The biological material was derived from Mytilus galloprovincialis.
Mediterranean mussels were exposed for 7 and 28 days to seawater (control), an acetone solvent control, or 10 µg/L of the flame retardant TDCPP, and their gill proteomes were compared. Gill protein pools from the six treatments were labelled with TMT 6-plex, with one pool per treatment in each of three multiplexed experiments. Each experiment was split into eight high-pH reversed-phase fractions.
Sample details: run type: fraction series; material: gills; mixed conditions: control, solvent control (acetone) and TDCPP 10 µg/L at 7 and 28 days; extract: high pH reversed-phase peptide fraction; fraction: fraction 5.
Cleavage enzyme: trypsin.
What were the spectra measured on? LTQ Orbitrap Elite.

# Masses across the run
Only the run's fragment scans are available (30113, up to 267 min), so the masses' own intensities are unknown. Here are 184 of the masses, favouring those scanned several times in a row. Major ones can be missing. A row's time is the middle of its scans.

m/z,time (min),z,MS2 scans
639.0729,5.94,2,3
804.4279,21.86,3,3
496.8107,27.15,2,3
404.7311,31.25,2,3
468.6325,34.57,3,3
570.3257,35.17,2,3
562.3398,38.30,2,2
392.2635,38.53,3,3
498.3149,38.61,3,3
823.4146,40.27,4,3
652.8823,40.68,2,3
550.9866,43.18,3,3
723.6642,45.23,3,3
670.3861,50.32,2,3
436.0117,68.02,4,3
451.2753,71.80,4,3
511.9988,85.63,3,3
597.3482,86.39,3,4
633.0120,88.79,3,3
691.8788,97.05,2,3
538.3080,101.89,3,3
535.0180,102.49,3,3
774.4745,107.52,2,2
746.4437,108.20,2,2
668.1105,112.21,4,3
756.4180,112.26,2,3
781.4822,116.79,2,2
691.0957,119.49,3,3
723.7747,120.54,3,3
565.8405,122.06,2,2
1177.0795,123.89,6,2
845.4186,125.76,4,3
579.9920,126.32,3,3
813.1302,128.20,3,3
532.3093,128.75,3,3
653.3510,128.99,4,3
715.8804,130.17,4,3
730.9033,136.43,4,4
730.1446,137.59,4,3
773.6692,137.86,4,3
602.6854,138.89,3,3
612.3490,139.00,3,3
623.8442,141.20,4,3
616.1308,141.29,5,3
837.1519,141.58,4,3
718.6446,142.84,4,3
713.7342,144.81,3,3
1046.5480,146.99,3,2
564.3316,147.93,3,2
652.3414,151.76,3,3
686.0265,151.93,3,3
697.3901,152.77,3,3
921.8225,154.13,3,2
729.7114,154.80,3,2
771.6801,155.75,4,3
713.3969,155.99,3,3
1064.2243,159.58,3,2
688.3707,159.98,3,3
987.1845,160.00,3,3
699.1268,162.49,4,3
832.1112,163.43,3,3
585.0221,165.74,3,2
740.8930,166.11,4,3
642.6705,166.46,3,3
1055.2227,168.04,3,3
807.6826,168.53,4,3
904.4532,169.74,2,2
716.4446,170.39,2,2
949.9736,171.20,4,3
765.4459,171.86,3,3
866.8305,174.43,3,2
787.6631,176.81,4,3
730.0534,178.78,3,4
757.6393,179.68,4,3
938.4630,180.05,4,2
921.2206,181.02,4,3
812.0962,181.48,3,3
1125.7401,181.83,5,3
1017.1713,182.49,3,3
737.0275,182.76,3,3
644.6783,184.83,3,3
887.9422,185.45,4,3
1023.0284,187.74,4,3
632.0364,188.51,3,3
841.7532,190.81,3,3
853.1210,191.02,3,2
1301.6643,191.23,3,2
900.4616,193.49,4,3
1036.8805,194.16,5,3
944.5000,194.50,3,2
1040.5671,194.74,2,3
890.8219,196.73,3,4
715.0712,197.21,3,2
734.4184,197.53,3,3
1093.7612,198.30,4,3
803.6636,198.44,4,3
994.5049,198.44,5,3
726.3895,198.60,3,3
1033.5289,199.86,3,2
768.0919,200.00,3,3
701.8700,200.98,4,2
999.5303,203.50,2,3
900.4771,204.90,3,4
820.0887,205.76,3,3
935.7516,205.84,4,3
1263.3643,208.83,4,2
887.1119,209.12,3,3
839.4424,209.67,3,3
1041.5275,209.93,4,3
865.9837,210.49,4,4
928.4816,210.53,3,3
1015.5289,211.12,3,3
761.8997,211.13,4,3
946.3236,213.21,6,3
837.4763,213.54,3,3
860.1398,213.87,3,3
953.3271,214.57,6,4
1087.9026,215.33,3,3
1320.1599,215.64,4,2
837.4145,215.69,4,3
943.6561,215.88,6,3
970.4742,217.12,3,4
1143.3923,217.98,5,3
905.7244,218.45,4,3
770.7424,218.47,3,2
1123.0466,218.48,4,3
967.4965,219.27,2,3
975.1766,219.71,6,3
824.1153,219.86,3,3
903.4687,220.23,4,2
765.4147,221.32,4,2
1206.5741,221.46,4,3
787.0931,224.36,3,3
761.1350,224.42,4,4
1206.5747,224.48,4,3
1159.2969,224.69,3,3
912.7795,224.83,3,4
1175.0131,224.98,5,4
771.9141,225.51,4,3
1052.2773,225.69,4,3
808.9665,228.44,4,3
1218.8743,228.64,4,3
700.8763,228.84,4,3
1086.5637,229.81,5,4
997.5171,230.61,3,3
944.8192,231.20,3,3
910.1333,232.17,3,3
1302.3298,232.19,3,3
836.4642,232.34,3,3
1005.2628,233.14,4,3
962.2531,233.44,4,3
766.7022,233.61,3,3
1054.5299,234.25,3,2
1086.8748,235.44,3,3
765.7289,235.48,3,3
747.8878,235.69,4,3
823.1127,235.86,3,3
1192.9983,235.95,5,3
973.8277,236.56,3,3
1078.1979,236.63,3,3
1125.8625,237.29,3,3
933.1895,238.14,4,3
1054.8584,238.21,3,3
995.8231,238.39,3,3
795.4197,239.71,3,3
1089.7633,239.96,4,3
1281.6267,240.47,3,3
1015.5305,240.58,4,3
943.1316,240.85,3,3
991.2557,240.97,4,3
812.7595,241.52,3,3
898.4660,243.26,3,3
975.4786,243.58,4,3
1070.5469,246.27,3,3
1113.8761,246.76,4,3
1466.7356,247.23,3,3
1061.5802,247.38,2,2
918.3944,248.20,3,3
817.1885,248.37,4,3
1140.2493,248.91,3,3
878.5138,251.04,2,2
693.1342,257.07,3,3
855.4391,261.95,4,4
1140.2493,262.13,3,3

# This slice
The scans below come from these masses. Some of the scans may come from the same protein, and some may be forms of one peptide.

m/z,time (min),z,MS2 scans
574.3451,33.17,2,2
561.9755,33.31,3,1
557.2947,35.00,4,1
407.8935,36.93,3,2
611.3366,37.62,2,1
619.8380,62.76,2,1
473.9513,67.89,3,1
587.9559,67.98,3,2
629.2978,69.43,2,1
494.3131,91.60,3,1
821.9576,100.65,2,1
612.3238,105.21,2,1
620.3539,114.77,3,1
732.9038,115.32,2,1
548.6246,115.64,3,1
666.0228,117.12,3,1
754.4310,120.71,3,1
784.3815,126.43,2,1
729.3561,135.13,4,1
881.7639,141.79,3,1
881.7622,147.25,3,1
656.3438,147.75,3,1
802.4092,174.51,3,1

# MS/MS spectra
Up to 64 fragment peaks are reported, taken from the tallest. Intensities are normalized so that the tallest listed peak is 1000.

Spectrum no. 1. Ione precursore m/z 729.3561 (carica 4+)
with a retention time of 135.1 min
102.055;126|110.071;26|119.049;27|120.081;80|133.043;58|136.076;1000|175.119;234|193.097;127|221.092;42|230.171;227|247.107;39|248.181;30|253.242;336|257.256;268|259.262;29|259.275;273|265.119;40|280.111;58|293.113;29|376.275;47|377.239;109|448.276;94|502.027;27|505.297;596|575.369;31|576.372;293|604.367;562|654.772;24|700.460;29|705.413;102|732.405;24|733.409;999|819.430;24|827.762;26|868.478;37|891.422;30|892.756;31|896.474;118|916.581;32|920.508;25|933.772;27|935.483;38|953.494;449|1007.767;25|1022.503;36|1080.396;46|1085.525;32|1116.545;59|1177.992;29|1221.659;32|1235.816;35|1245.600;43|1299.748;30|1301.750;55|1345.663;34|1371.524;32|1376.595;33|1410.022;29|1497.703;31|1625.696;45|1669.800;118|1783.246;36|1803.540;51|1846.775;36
Assignments: 175.119 [y1], 916.581 [y5], 1669.800 [y11], 377.239 [b1], 448.276 [b2], 505.297 [b3], 604.367 [b4], 733.409 [b5], 896.474 [b6], 953.494 [b7], 1245.600 [b9], 891.422 [y12-NH3++], 935.483 [b7-H2O], 576.372 [a4], 705.413 [a5], 868.478 [a6], 193.097 [internal-YG-CO], 221.092 [internal-YG], 265.119 [internal-EY-CO], 293.113 [internal-EY], 102.055 [immonium E], 120.081 [immonium F], 133.043 [immonium C(cam)], 136.076 [immonium Y], 230.171 [tag ion]
Peptide call: (+229.16)-FAGVEYGYEC(+57.02)FC(+57.02)GNDLRK(+229.16)DR 99%
Protein: a variant or close relative of Uncharacterized protein (MGAL_10B067132, A0A8B6CJ24)

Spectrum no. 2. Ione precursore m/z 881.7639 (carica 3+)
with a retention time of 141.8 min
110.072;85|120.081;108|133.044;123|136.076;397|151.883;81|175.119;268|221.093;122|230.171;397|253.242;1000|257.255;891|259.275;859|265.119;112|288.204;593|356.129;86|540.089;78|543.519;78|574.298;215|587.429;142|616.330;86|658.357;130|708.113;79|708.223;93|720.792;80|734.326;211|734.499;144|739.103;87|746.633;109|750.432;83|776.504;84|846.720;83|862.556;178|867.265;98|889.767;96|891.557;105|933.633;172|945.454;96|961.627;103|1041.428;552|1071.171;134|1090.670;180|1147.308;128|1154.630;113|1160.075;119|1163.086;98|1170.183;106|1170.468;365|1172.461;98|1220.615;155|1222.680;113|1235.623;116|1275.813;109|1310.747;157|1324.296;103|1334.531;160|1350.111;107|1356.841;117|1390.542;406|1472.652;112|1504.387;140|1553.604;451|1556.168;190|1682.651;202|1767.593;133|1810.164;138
Assignments: 175.119 [y1], 288.204 [y2], 574.298 [y5], 734.326 [y6], 1041.428 [y8], 1170.468 [y9], 1390.542 [y11], 1553.604 [y12], 1682.651 [y13], 587.429 [b1], 734.499 [b2], 862.556 [b4], 961.627 [b5], 1090.670 [b6], 1310.747 [b8], 933.633 [a5], 120.081 [immonium F], 133.044 [immonium C(cam)], 136.076 [immonium Y], 230.171 [tag ion]
Peptide call: (+229.16)-K(+229.16)FAGVEYGYEC(+57.02)FC(+57.02)GNDLR 99%
Protein: a variant or close relative of Uncharacterized protein (MGAL_10B067132, A0A8B6CJ24)

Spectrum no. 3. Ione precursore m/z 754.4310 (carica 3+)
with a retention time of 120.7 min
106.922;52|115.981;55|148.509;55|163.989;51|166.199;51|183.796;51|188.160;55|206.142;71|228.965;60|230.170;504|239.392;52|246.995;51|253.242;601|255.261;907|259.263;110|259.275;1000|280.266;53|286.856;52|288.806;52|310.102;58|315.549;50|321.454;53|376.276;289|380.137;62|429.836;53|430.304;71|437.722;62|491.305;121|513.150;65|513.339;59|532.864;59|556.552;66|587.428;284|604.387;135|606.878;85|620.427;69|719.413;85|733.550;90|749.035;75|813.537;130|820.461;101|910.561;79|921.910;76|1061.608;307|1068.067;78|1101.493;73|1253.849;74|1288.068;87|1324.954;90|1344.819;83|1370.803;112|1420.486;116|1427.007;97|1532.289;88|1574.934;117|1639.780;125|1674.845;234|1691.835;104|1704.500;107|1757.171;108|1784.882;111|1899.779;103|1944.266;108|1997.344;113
Assignments: 376.276 [y1], 491.305 [y2], 604.387 [y3], 719.413 [y4], 820.461 [y5], 1061.608 [y8], 1674.845 [y13], 587.428 [b1], 1370.803 [b8], 230.170 [tag ion]
Peptide call: (+229.16)-K(+229.16)PQLC(+57.02)N(+0.98)GLATDIDK(+229.16) 80% / (+229.16)-K(+229.16)PQ(+0.98)LC(+57.02)NGLATDIDK(+229.16) 15%
Protein: Link domain-containing protein (MGAL_10B058414, A0A8B6BRW7)

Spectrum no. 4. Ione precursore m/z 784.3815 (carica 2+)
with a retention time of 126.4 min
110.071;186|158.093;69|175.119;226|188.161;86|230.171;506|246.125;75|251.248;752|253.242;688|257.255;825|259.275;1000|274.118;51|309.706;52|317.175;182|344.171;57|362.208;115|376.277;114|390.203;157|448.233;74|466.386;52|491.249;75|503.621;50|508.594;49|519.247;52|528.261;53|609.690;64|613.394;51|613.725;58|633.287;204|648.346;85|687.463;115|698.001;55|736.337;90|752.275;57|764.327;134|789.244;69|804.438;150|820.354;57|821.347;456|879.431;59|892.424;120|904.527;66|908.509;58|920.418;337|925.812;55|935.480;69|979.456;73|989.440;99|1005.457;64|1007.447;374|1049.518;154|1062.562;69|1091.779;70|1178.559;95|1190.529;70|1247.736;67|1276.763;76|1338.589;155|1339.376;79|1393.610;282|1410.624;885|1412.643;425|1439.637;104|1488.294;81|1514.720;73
Assignments: 175.119 [y1], 448.233 [y3], 648.346 [y5], 804.438 [y7], 935.480 [y8], 1049.518 [y9], 1178.559 [y10], 390.203 [b1], 519.247 [b2], 633.287 [b3], 764.327 [b4], 821.347 [b5], 920.418 [b6], 1007.447 [b7], 158.093 [y1-NH3], 344.171 [y2-NH3], 989.440 [b7-H2O], 1190.529 [b9-NH3], 362.208 [a1], 491.249 [a2], 736.337 [a4], 892.424 [a6], 979.456 [a7], 230.171 [tag ion]
Peptide call: (+229.16)-C(+57.02)ENMGVSISWR 99%
Protein: Uncharacterized protein (MGAL_10B067132, A0A8B6CJ24)

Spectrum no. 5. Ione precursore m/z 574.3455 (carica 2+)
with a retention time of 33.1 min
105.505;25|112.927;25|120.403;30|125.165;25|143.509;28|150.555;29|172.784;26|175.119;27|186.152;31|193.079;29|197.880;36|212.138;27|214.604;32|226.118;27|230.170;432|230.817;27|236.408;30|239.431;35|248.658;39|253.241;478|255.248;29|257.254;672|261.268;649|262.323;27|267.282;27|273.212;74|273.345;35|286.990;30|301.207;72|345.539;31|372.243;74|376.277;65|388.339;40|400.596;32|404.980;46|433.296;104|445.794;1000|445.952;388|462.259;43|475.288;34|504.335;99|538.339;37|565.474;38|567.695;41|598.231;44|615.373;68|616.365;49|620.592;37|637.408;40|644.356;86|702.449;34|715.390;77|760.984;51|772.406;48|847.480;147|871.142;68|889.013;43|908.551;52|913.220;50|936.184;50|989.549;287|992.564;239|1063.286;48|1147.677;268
Assignments: 376.277 [y1], 433.296 [y2], 504.335 [y3], 847.480 [y7], 301.207 [b1], 372.243 [b2], 644.356 [b5], 715.390 [b6], 772.406 [b7], 273.212 [a1], 1147.677 [parent], 230.170 [tag ion]
Peptide call: (+229.16)-AASNAAGK(+229.16) 90%
Protein: Pumilio homology domain family member 6 (MGAL_10B007275, A0A8B6EXD8)

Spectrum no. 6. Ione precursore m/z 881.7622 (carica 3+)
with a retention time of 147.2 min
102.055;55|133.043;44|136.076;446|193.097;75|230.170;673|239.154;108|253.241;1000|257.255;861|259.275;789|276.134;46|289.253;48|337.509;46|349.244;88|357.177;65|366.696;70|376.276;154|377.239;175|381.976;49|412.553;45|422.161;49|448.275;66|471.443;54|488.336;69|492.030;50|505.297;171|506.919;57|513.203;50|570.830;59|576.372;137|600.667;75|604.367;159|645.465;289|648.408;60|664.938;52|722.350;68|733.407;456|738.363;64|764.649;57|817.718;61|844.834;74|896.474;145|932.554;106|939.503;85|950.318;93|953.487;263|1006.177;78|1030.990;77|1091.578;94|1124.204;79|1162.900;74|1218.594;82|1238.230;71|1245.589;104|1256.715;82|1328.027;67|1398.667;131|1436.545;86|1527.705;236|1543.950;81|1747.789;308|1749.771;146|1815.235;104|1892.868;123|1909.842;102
Relative to scan 1, the neutral mass is about 271.13 Da lighter. The peaks in common include scan 1's b1, b2, b3, b4, b5, b6, b7 and b9. Shifted by that mass: scan 1's y5 to 645.465 (y3 here), y11 to 1398.667 (y9 here).
Assignments: 376.276 [y1], 645.465 [y3], 1091.578 [y7], 1398.667 [y9], 1527.705 [y10], 1747.789 [y12], 377.239 [b1], 448.275 [b2], 505.297 [b3], 604.367 [b4], 733.407 [b5], 896.474 [b6], 953.487 [b7], 1245.589 [b9], 1892.868 [y13-H2O], 349.244 [a1], 576.372 [a4], 357.177 [internal-AGVE], 102.055 [immonium E], 133.043 [immonium C(cam)], 136.076 [immonium Y], 230.170 [tag ion]
Peptide call: (+229.16)-FAGVEYGYEC(+57.02)FC(+57.02)GNDLRK(+229.16) 99%
Protein: a variant or close relative of Uncharacterized protein (MGAL_10B067132, A0A8B6CJ24)

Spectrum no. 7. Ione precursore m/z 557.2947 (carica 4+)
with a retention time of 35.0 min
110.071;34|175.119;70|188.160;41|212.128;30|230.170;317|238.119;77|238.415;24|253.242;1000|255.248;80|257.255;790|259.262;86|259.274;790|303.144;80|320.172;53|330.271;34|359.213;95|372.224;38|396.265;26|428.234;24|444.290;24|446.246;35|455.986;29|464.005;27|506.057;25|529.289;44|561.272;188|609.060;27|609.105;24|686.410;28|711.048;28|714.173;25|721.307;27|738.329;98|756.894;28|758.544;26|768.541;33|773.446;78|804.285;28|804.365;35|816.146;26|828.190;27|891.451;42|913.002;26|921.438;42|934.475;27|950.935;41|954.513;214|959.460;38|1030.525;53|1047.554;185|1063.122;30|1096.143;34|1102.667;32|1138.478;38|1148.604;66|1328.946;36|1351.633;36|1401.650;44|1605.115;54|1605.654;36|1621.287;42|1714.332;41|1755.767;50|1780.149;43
Assignments: 175.119 [y1], 1047.554 [y7], 1148.604 [y8], 934.475 [y12++], 359.213 [b1], 446.246 [b2], 561.272 [b3], 721.307 [b4], 686.410 [y4-NH3], 773.446 [y5-NH3], 1030.525 [y7-NH3], 428.234 [b2-H2O], 230.170 [tag ion]
Peptide call: (+229.16)-ESDC(+57.02)K(+229.16)TPC(+57.02)SGNK(+229.16)R 90%
Protein: Uncharacterized protein (MGAL_10B067132, A0A8B6CJ24)

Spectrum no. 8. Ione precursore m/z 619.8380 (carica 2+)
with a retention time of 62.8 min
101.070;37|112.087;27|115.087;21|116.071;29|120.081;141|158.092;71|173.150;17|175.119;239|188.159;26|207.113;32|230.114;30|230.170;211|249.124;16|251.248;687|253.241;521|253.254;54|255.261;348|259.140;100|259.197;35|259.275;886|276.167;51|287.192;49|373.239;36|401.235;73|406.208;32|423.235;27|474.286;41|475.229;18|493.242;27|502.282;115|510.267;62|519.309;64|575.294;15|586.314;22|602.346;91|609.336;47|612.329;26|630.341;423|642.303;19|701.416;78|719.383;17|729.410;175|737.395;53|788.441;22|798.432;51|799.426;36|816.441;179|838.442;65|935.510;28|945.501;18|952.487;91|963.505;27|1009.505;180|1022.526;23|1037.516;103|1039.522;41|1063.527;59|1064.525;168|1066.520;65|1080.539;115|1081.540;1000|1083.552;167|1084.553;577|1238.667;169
Assignments: 175.119 [y1], 276.167 [y2], 423.235 [y3], 510.267 [y4], 609.336 [y5], 737.395 [y6], 838.442 [y7], 952.487 [y8], 287.192 [b1], 401.235 [b2], 502.282 [b3], 630.341 [b4], 729.410 [b5], 816.441 [b6], 963.505 [b7], 158.092 [y1-NH3], 259.140 [y2-NH3], 406.208 [y3-NH3], 493.242 [y4-NH3], 719.383 [y6-H2O], 612.329 [b4-H2O], 798.432 [b6-H2O], 945.501 [b7-H2O], 259.197 [a1], 373.239 [a2], 474.286 [a3], 602.346 [a4], 701.416 [a5], 935.510 [a7], 1238.667 [parent], 101.070 [immonium Q], 112.087 [immonium R-NH3], 120.081 [immonium F], 230.170 [tag ion]
Peptide call: (+229.16)-GNTQVSFTR 99%
Protein: Uncharacterized protein (MGAL_10B067132, A0A8B6CJ24)

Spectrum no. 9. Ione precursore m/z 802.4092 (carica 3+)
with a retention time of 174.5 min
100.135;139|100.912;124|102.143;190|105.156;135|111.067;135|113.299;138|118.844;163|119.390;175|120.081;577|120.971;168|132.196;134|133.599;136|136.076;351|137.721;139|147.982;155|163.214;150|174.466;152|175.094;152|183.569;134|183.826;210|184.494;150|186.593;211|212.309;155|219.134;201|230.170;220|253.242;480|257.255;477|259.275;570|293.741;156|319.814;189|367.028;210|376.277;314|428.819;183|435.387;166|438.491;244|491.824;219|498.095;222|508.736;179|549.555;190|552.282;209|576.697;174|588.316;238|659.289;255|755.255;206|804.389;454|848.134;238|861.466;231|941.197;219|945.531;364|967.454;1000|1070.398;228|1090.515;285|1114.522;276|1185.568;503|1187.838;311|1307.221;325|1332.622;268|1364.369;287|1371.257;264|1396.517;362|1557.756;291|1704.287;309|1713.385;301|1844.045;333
Assignments: 376.277 [y1], 945.531 [y6], 588.316 [b4], 804.389 [b6], 967.454 [b7], 1114.522 [b8], 1185.568 [b9], 1332.622 [b10], 120.081 [immonium F], 136.076 [immonium Y], 230.170 [tag ion]
Peptide call: (+229.16)-VGSDSEYFAFGAFDGLHK(+229.16) 90%
Protein: Pantetheine hydrolase (MGAL_10B085025, A0A8B6F881)

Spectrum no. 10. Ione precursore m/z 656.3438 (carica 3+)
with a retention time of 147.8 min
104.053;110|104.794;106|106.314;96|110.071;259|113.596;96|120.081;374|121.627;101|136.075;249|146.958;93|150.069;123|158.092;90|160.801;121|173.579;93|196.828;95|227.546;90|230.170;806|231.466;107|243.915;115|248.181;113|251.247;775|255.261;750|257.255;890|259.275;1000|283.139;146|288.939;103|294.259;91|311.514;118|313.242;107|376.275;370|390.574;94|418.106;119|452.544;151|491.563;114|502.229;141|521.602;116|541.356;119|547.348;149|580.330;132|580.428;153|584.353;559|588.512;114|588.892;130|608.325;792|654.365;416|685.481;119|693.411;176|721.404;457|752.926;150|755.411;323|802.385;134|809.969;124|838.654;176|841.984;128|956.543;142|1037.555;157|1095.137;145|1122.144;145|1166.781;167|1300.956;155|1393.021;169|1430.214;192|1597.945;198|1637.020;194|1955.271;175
Assignments: 376.275 [y1], 654.365 [y3], 755.411 [y4], 608.325 [b4], 721.404 [b5], 580.330 [a4], 693.411 [a5], 120.081 [immonium F], 136.075 [immonium Y], 230.170 [tag ion]
Peptide call: (+229.16)-FSGSITENFTYDK(+229.16) 75% / something unlisted 25%
Protein: Link domain-containing protein (MGAL_10B058414, A0A8B6BRW7), if the peptide is right

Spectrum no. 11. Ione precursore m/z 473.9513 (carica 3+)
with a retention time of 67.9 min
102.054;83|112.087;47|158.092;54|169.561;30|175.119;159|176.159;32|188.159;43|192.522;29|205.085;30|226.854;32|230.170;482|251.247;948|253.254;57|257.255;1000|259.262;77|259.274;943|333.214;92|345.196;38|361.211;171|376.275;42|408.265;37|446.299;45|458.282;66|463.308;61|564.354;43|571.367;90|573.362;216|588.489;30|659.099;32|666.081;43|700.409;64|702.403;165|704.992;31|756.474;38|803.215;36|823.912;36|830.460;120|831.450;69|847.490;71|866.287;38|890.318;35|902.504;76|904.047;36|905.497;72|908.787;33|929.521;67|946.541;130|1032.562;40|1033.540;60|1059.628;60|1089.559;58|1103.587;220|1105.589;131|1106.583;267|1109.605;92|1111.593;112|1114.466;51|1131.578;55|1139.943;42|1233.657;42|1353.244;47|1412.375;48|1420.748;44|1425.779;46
Assignments: 175.119 [y1], 847.490 [y5], 946.541 [y6], 1059.628 [y7], 361.211 [b1], 573.362 [b3], 702.403 [b4], 831.450 [b5], 158.092 [y1-NH3], 830.460 [y5-NH3], 929.521 [y6-NH3], 333.214 [a1], 446.299 [a2], 102.054 [immonium E], 112.087 [immonium R-NH3], 230.170 [tag ion]
Peptide call: (+229.16)-MIVEEGK(+229.16)R 99%
Protein: T-complex protein 1 subunit epsilon (MGAL_10B076912, A0A8B6BGH3)

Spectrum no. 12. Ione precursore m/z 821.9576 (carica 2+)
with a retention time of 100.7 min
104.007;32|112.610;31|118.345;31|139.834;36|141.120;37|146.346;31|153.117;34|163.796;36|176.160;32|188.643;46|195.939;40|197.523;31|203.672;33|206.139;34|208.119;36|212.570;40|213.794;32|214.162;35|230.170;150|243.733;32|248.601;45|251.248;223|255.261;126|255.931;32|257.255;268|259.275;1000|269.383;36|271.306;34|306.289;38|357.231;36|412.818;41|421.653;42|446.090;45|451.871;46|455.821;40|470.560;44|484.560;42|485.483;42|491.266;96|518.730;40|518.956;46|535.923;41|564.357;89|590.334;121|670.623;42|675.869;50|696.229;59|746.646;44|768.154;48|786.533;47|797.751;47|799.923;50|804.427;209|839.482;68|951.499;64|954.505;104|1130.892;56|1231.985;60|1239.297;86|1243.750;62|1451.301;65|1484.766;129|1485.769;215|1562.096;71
Assignments: 564.357 [y3], 839.482 [y5], 954.505 [y6], 491.266 [b3], 590.334 [b4], 804.427 [b6], 951.499 [b7], 230.170 [tag ion]
Peptide call: (+229.16)-SSSVVDFQSTK(+229.16) 80% / something unlisted 20%
Protein: DOMON domain-containing protein (MGAL_10B004595, A0A8B6D4I5), if the peptide is right

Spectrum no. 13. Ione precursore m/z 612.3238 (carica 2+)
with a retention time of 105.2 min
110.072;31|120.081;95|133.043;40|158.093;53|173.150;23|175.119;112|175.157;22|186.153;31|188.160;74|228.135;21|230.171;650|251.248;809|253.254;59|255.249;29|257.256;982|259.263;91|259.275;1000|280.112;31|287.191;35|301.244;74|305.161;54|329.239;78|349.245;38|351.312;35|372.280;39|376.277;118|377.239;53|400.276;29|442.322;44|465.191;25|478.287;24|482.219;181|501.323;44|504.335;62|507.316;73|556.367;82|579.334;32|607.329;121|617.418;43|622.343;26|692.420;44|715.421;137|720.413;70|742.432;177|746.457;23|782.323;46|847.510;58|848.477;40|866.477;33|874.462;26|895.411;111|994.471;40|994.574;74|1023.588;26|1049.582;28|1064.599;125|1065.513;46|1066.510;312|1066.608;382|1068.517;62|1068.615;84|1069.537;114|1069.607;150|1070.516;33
Assignments: 175.119 [y1], 482.219 [y3], 782.323 [y6], 895.411 [y7], 329.239 [b1], 442.322 [b2], 556.367 [b3], 742.432 [b5], 158.093 [y1-NH3], 305.161 [y2-NH3], 465.191 [y3-NH3], 301.244 [a1], 120.081 [immonium F], 133.043 [immonium C(cam)], 230.171 [tag ion]
Peptide call: (+229.16)-VLNADC(+57.02)FR 90%
Protein: Alanine--glyoxylate aminotransferase (MGAL_10B063802, A0A8B6CXJ2)

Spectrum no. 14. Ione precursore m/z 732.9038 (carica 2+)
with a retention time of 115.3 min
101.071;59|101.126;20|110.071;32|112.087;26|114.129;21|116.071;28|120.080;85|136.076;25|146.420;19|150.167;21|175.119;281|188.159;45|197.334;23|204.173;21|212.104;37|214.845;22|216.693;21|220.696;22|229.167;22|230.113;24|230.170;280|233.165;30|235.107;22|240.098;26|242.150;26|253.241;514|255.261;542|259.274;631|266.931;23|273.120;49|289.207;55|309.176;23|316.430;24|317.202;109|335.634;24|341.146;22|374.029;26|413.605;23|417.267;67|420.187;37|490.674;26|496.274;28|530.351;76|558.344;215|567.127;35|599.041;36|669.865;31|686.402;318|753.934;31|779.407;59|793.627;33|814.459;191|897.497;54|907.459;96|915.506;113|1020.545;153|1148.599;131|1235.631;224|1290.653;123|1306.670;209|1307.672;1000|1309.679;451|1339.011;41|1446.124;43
Assignments: 175.119 [y1], 779.407 [y6], 907.459 [y7], 1020.545 [y8], 1148.599 [y9], 317.202 [b1], 558.344 [b3], 686.402 [b4], 814.459 [b5], 915.506 [b6], 273.120 [y2-NH3], 420.187 [y3-NH3], 897.497 [b6-H2O], 289.207 [a1], 417.267 [a2], 530.351 [a3], 101.071 [immonium Q], 112.087 [immonium R-NH3], 120.080 [immonium F], 230.170 [tag ion]
Peptide call: (+229.16)-SQLQQTLFDR 99%
Protein: Cilia- and flagella-associated protein 161 (MGAL_10B009340, A0A8B6F3H7)

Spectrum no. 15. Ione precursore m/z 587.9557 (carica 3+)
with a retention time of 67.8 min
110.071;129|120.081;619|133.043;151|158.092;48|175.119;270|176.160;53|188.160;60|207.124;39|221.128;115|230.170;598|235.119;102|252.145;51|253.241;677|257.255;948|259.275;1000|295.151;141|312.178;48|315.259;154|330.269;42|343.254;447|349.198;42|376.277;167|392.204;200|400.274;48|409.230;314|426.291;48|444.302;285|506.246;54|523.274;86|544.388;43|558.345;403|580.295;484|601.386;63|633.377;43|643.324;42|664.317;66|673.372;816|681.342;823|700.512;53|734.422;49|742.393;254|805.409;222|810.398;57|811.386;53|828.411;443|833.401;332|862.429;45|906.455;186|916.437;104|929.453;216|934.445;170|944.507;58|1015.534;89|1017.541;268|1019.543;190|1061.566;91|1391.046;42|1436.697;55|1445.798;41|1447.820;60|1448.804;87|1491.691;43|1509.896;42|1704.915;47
Assignments: 175.119 [y1], 312.178 [y2], 409.230 [y3], 523.274 [y4], 580.295 [y5], 681.342 [y6], 828.411 [y7], 929.453 [y8], 343.254 [b1], 444.302 [b2], 558.345 [b3], 673.372 [b4], 833.401 [b5], 934.445 [b6], 158.092 [y1-NH3], 295.151 [y2-NH3], 392.204 [y3-NH3], 506.246 [y4-NH3], 664.317 [y6-NH3], 810.398 [y7-H2O], 811.386 [y7-NH3], 426.291 [b2-H2O], 916.437 [b6-H2O], 315.259 [a1], 805.409 [a5], 906.455 [a6], 207.124 [internal-PH-CO], 235.119 [internal-PH], 110.071 [immonium H], 120.081 [immonium F], 133.043 [immonium C(cam)], 230.170 [tag ion]
Peptide call: (+229.16)-ITNDC(+57.02)TFTGNPHR 99%
Protein: Uncharacterized protein (MGAL_10B025067, A0A8B6BE56)

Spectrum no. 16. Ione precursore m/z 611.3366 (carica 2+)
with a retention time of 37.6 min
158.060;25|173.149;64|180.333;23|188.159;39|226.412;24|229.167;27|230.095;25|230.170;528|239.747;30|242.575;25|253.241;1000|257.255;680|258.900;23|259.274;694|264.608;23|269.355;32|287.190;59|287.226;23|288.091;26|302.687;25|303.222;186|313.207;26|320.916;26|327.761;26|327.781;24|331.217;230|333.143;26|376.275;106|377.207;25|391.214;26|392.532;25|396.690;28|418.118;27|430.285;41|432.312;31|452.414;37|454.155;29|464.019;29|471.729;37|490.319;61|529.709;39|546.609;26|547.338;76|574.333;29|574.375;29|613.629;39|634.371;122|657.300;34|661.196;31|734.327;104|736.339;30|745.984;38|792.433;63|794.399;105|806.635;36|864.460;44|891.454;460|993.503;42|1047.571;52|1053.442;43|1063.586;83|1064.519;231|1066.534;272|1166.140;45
Assignments: 376.275 [y1], 490.319 [y2], 547.338 [y3], 634.371 [y4], 794.399 [y5], 891.454 [y6], 331.217 [b1], 303.222 [a1], 230.170 [tag ion]
Peptide call: (+229.16)-TPC(+57.02)SGNK(+229.16) 99%
Protein: Uncharacterized protein (MGAL_10B067132, A0A8B6CJ24)

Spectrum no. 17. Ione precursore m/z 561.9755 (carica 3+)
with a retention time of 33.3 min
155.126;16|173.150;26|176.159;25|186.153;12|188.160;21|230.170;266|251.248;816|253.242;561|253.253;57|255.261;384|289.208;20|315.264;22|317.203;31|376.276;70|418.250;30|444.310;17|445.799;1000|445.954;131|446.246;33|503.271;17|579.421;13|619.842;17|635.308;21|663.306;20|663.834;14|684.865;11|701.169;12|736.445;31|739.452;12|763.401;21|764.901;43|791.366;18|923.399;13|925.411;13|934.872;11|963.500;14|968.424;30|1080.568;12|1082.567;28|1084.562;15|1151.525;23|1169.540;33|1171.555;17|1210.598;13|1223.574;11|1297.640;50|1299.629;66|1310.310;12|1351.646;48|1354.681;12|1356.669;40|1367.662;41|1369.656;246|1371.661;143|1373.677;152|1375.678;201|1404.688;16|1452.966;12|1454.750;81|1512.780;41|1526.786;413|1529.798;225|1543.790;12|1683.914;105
Assignments: 376.276 [y1], 619.842 [y6++], 317.203 [b1], 446.246 [b2], 503.271 [b3], 663.306 [b4], 791.366 [b5], 289.208 [a1], 418.250 [a2], 635.308 [a4], 1683.914 [parent], 230.170 [tag ion]
Peptide call: (+229.16)-SEGC(+57.02)QC(+57.02)K(+229.16)K(+229.16) 90%
Protein: Uncharacterized protein (MGAL_10B067132, A0A8B6CJ24)

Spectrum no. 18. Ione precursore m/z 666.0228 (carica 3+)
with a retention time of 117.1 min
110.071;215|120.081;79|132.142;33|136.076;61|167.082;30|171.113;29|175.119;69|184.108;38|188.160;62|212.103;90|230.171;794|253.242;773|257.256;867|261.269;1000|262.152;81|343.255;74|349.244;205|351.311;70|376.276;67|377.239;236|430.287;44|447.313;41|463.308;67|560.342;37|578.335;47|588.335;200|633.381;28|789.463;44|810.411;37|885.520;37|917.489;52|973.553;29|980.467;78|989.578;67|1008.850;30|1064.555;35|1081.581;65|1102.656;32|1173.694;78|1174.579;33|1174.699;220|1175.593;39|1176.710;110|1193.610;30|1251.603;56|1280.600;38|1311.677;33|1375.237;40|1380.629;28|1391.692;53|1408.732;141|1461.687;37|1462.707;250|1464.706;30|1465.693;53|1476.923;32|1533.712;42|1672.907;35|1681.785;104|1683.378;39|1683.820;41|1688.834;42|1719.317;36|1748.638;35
Assignments: 175.119 [y1], 262.152 [y2], 1081.581 [y7], 1311.677 [y9], 1408.732 [y10], 810.411 [y12++], 377.239 [b1], 588.335 [b3], 917.489 [y6-NH3], 1064.555 [y7-NH3], 1193.610 [y8-NH3], 1391.692 [y10-NH3], 349.244 [a1], 560.342 [a3], 120.081 [immonium F], 230.171 [tag ion]
Peptide call: (+229.16)-FPNPTEFGK(+229.16)EESR 99%
Protein: Lysyl-tRNA synthetase, class II (MGAL_10B014535, A0A8B6DHK3)

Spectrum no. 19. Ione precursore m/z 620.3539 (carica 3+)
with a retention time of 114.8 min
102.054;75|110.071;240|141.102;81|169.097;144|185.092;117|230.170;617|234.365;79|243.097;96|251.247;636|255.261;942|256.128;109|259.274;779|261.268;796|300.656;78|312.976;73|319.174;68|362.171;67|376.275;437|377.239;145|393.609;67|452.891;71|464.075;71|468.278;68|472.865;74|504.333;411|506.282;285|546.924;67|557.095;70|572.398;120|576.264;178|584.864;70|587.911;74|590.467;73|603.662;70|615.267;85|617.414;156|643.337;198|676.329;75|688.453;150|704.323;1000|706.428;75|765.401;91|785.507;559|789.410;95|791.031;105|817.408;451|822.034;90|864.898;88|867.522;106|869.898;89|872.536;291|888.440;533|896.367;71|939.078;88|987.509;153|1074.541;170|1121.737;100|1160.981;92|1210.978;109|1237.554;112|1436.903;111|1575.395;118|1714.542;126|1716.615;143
Assignments: 376.275 [y1], 504.333 [y2], 617.414 [y3], 688.453 [y4], 785.507 [y5], 872.536 [y6], 576.264 [b3], 704.323 [b4], 817.408 [b5], 888.440 [b6], 987.509 [b7], 1074.541 [b8], 676.329 [a4], 789.410 [a5], 256.128 [internal-SPA], 230.170 [tag ion]
Peptide call: (+229.16)-ADC(+57.02)QLAVSPAIQK(+229.16) 99%
Protein: Cilia- and flagella-associated protein 161 (MGAL_10B009340, A0A8B6F3H7)

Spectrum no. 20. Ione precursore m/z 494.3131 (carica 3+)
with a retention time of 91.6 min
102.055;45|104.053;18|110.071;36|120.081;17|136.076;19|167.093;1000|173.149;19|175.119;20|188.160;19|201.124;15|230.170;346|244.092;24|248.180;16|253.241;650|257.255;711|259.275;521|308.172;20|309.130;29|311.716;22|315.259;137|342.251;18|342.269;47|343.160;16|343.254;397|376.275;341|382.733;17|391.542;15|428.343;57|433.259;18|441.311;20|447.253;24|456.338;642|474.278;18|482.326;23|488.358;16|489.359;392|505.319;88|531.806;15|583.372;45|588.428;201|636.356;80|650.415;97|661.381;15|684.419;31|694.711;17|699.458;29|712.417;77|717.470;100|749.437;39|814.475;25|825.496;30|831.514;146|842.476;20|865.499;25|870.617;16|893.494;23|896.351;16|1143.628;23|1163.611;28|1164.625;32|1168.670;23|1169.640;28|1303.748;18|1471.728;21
Assignments: 376.275 [y1], 489.359 [y2], 588.428 [y3], 717.470 [y4], 831.514 [y5], 343.254 [b1], 456.338 [b2], 650.415 [b3], 382.733 [b4++], 447.253 [b5++], 699.458 [y4-H2O], 315.259 [a1], 428.343 [a2], 343.160 [internal-NEV], 102.055 [immonium E], 110.071 [immonium H], 230.170 [tag ion]
Peptide call: (+229.16)-ILH(+57.02)NEVLK(+229.16) 90%
Protein: a variant or close relative of Uncharacterized protein (MGAL_10B067132, A0A8B6CJ24)

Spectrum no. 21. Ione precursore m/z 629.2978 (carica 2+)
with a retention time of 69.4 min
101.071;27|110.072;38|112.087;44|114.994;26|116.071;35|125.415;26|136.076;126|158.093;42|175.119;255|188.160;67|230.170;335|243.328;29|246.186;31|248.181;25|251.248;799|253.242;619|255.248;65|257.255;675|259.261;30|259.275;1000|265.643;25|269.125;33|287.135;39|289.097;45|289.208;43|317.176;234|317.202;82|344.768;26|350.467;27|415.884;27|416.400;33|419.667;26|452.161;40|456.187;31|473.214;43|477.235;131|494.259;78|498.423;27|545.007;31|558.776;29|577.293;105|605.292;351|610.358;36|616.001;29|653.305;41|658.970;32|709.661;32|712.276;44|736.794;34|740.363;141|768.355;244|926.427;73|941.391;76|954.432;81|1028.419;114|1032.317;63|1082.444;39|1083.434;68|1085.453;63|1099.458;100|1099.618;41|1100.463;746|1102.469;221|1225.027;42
Assignments: 175.119 [y1], 653.305 [y4], 941.391 [y6], 317.202 [b1], 477.235 [b2], 605.292 [b3], 768.355 [b4], 954.432 [b5], 158.093 [y1-NH3], 287.135 [y2-NH3], 473.214 [y3-NH3], 289.208 [a1], 577.293 [a3], 740.363 [a4], 452.161 [internal-C(+57.02)QY], 101.071 [immonium Q], 112.087 [immonium R-NH3], 136.076 [immonium Y], 230.170 [tag ion]
Peptide call: (+229.16)-SC(+57.02)QYWER 99%
Protein: Uncharacterized protein (MGAL_10B067132, A0A8B6CJ24)

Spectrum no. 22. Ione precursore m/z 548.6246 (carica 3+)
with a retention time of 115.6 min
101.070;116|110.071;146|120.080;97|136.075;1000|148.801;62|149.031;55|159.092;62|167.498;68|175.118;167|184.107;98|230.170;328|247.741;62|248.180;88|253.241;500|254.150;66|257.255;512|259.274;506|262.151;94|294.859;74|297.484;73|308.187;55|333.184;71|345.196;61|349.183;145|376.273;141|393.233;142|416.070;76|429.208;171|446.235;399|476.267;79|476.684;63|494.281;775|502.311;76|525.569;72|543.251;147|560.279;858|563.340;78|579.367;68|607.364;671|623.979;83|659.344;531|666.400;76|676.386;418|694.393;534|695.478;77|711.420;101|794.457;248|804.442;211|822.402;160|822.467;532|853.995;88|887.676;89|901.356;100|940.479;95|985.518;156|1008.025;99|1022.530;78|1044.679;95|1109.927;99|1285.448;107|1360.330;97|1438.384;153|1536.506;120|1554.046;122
Assignments: 175.118 [y1], 262.151 [y2], 349.183 [y3], 446.235 [y4], 560.279 [y5], 659.344 [y6], 822.402 [y7], 393.233 [b1], 494.281 [b2], 607.364 [b3], 694.393 [b4], 985.518 [b6], 429.208 [y4-NH3], 543.251 [y5-NH3], 476.267 [b2-H2O], 676.386 [b4-H2O], 804.442 [b5-H2O], 579.367 [a3], 666.400 [a4], 101.070 [immonium Q], 136.075 [immonium Y], 230.170 [tag ion]
Peptide call: (+229.16)-YTLSQYVNPSSR 99%
Protein: Uncharacterized protein (MGAL_10B067132, A0A8B6CJ24)

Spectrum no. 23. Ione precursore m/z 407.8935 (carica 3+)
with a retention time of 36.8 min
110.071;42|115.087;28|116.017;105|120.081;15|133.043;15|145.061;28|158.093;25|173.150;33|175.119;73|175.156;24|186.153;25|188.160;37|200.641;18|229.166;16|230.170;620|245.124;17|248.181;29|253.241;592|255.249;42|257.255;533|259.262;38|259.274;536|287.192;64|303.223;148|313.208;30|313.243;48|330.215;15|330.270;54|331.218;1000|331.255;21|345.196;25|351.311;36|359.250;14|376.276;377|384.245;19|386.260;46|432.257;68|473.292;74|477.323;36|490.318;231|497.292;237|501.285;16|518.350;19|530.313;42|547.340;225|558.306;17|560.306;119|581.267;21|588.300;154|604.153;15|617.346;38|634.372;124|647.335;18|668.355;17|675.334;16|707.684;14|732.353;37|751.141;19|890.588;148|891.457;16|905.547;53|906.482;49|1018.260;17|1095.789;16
The same neutral mass as scan 16, at another charge. Shared peaks include that scan's b1, y1, y2, y3, y4 and y6.
Assignments: 376.276 [y1], 490.318 [y2], 547.340 [y3], 634.372 [y4], 891.457 [y6], 331.218 [b1], 588.300 [b3], 675.334 [b4], 732.353 [b5], 359.250 [y1-NH3], 473.292 [y2-NH3], 530.313 [y3-NH3], 617.346 [y4-NH3], 303.223 [a1], 560.306 [a3], 647.335 [a4], 133.043 [immonium C(cam)], 230.170 [tag ion]
Peptide call: (+229.16)-TPC(+57.02)SGNK(+229.16) 99%
Protein: Uncharacterized protein (MGAL_10B067132, A0A8B6CJ24)

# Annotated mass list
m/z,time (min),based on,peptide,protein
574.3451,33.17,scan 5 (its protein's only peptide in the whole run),(+229.16)-AASNAAGK(+229.16),Pumilio homology domain family member 6 (A0A8B6EXD8) (rests on one peptide)
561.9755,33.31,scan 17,(+229.16)-SEGC(+57.02)QC(+57.02)K(+229.16)K(+229.16),Uncharacterized protein (A0A8B6CJ24)
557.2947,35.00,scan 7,(+229.16)-ESDC(+57.02)K(+229.16)TPC(+57.02)SGNK(+229.16)R,Uncharacterized protein (A0A8B6CJ24)
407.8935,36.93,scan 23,(+229.16)-TPC(+57.02)SGNK(+229.16),Uncharacterized protein (A0A8B6CJ24)
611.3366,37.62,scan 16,(+229.16)-TPC(+57.02)SGNK(+229.16),Uncharacterized protein (A0A8B6CJ24)
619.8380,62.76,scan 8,(+229.16)-GNTQVSFTR,Uncharacterized protein (A0A8B6CJ24)
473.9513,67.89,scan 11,(+229.16)-MIVEEGK(+229.16)R,T-complex protein 1 subunit epsilon (A0A8B6BGH3)
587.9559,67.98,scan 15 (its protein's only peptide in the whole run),(+229.16)-ITNDC(+57.02)TFTGNPHR,Uncharacterized protein (A0A8B6BE56) (rests on one peptide)
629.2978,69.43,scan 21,(+229.16)-SC(+57.02)QYWER,Uncharacterized protein (A0A8B6CJ24)
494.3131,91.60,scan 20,(+229.16)-ILH(+57.02)NEVLK(+229.16),a variant or close relative of Uncharacterized protein (A0A8B6CJ24)
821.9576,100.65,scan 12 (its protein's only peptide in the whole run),(+229.16)-SSSVVDFQSTK(+229.16) (uncertain),"DOMON domain-containing protein (A0A8B6D4I5), if the peptide is right (rests on one peptide)"
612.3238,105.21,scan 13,(+229.16)-VLNADC(+57.02)FR,Alanine--glyoxylate aminotransferase (A0A8B6CXJ2)
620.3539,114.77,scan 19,(+229.16)-ADC(+57.02)QLAVSPAIQK(+229.16),Cilia- and flagella-associated protein 161 (A0A8B6F3H7)
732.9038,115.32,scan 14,(+229.16)-SQLQQTLFDR,Cilia- and flagella-associated protein 161 (A0A8B6F3H7)
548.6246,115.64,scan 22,(+229.16)-YTLSQYVNPSSR,Uncharacterized protein (A0A8B6CJ24)
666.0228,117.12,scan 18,(+229.16)-FPNPTEFGK(+229.16)EESR,"Lysyl-tRNA synthetase, class II (A0A8B6DHK3)"
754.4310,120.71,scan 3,(+229.16)-K(+229.16)PQLC(+57.02)N(+0.98)GLATDIDK(+229.16) (site uncertain),Link domain-containing protein (A0A8B6BRW7)
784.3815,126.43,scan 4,(+229.16)-C(+57.02)ENMGVSISWR,Uncharacterized protein (A0A8B6CJ24)
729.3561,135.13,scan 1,(+229.16)-FAGVEYGYEC(+57.02)FC(+57.02)GNDLRK(+229.16)DR,a variant or close relative of Uncharacterized protein (A0A8B6CJ24)
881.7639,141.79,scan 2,(+229.16)-K(+229.16)FAGVEYGYEC(+57.02)FC(+57.02)GNDLR,a variant or close relative of Uncharacterized protein (A0A8B6CJ24)
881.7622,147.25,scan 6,(+229.16)-FAGVEYGYEC(+57.02)FC(+57.02)GNDLRK(+229.16),a variant or close relative of Uncharacterized protein (A0A8B6CJ24)
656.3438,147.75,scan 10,(+229.16)-FSGSITENFTYDK(+229.16) (uncertain),"Link domain-containing protein (A0A8B6BRW7), if the peptide is right"
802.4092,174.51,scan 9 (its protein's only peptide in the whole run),(+229.16)-VGSDSEYFAFGAFDGLHK(+229.16),Pantetheine hydrolase (A0A8B6F881) (rests on one peptide)

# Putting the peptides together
- Scans 1, 2, 4, 6, 7, 8, 16, 17, 20, 21, 22 and 23: 11 peptides of Uncharacterized protein (MGAL_10B067132, A0A8B6CJ24) or of its close relatives.
- Scans 14 and 19: 2 peptides of Cilia- and flagella-associated protein 161 (MGAL_10B009340, A0A8B6F3H7). These scans cover residues 44-53 and 91-103 of its 293 residues.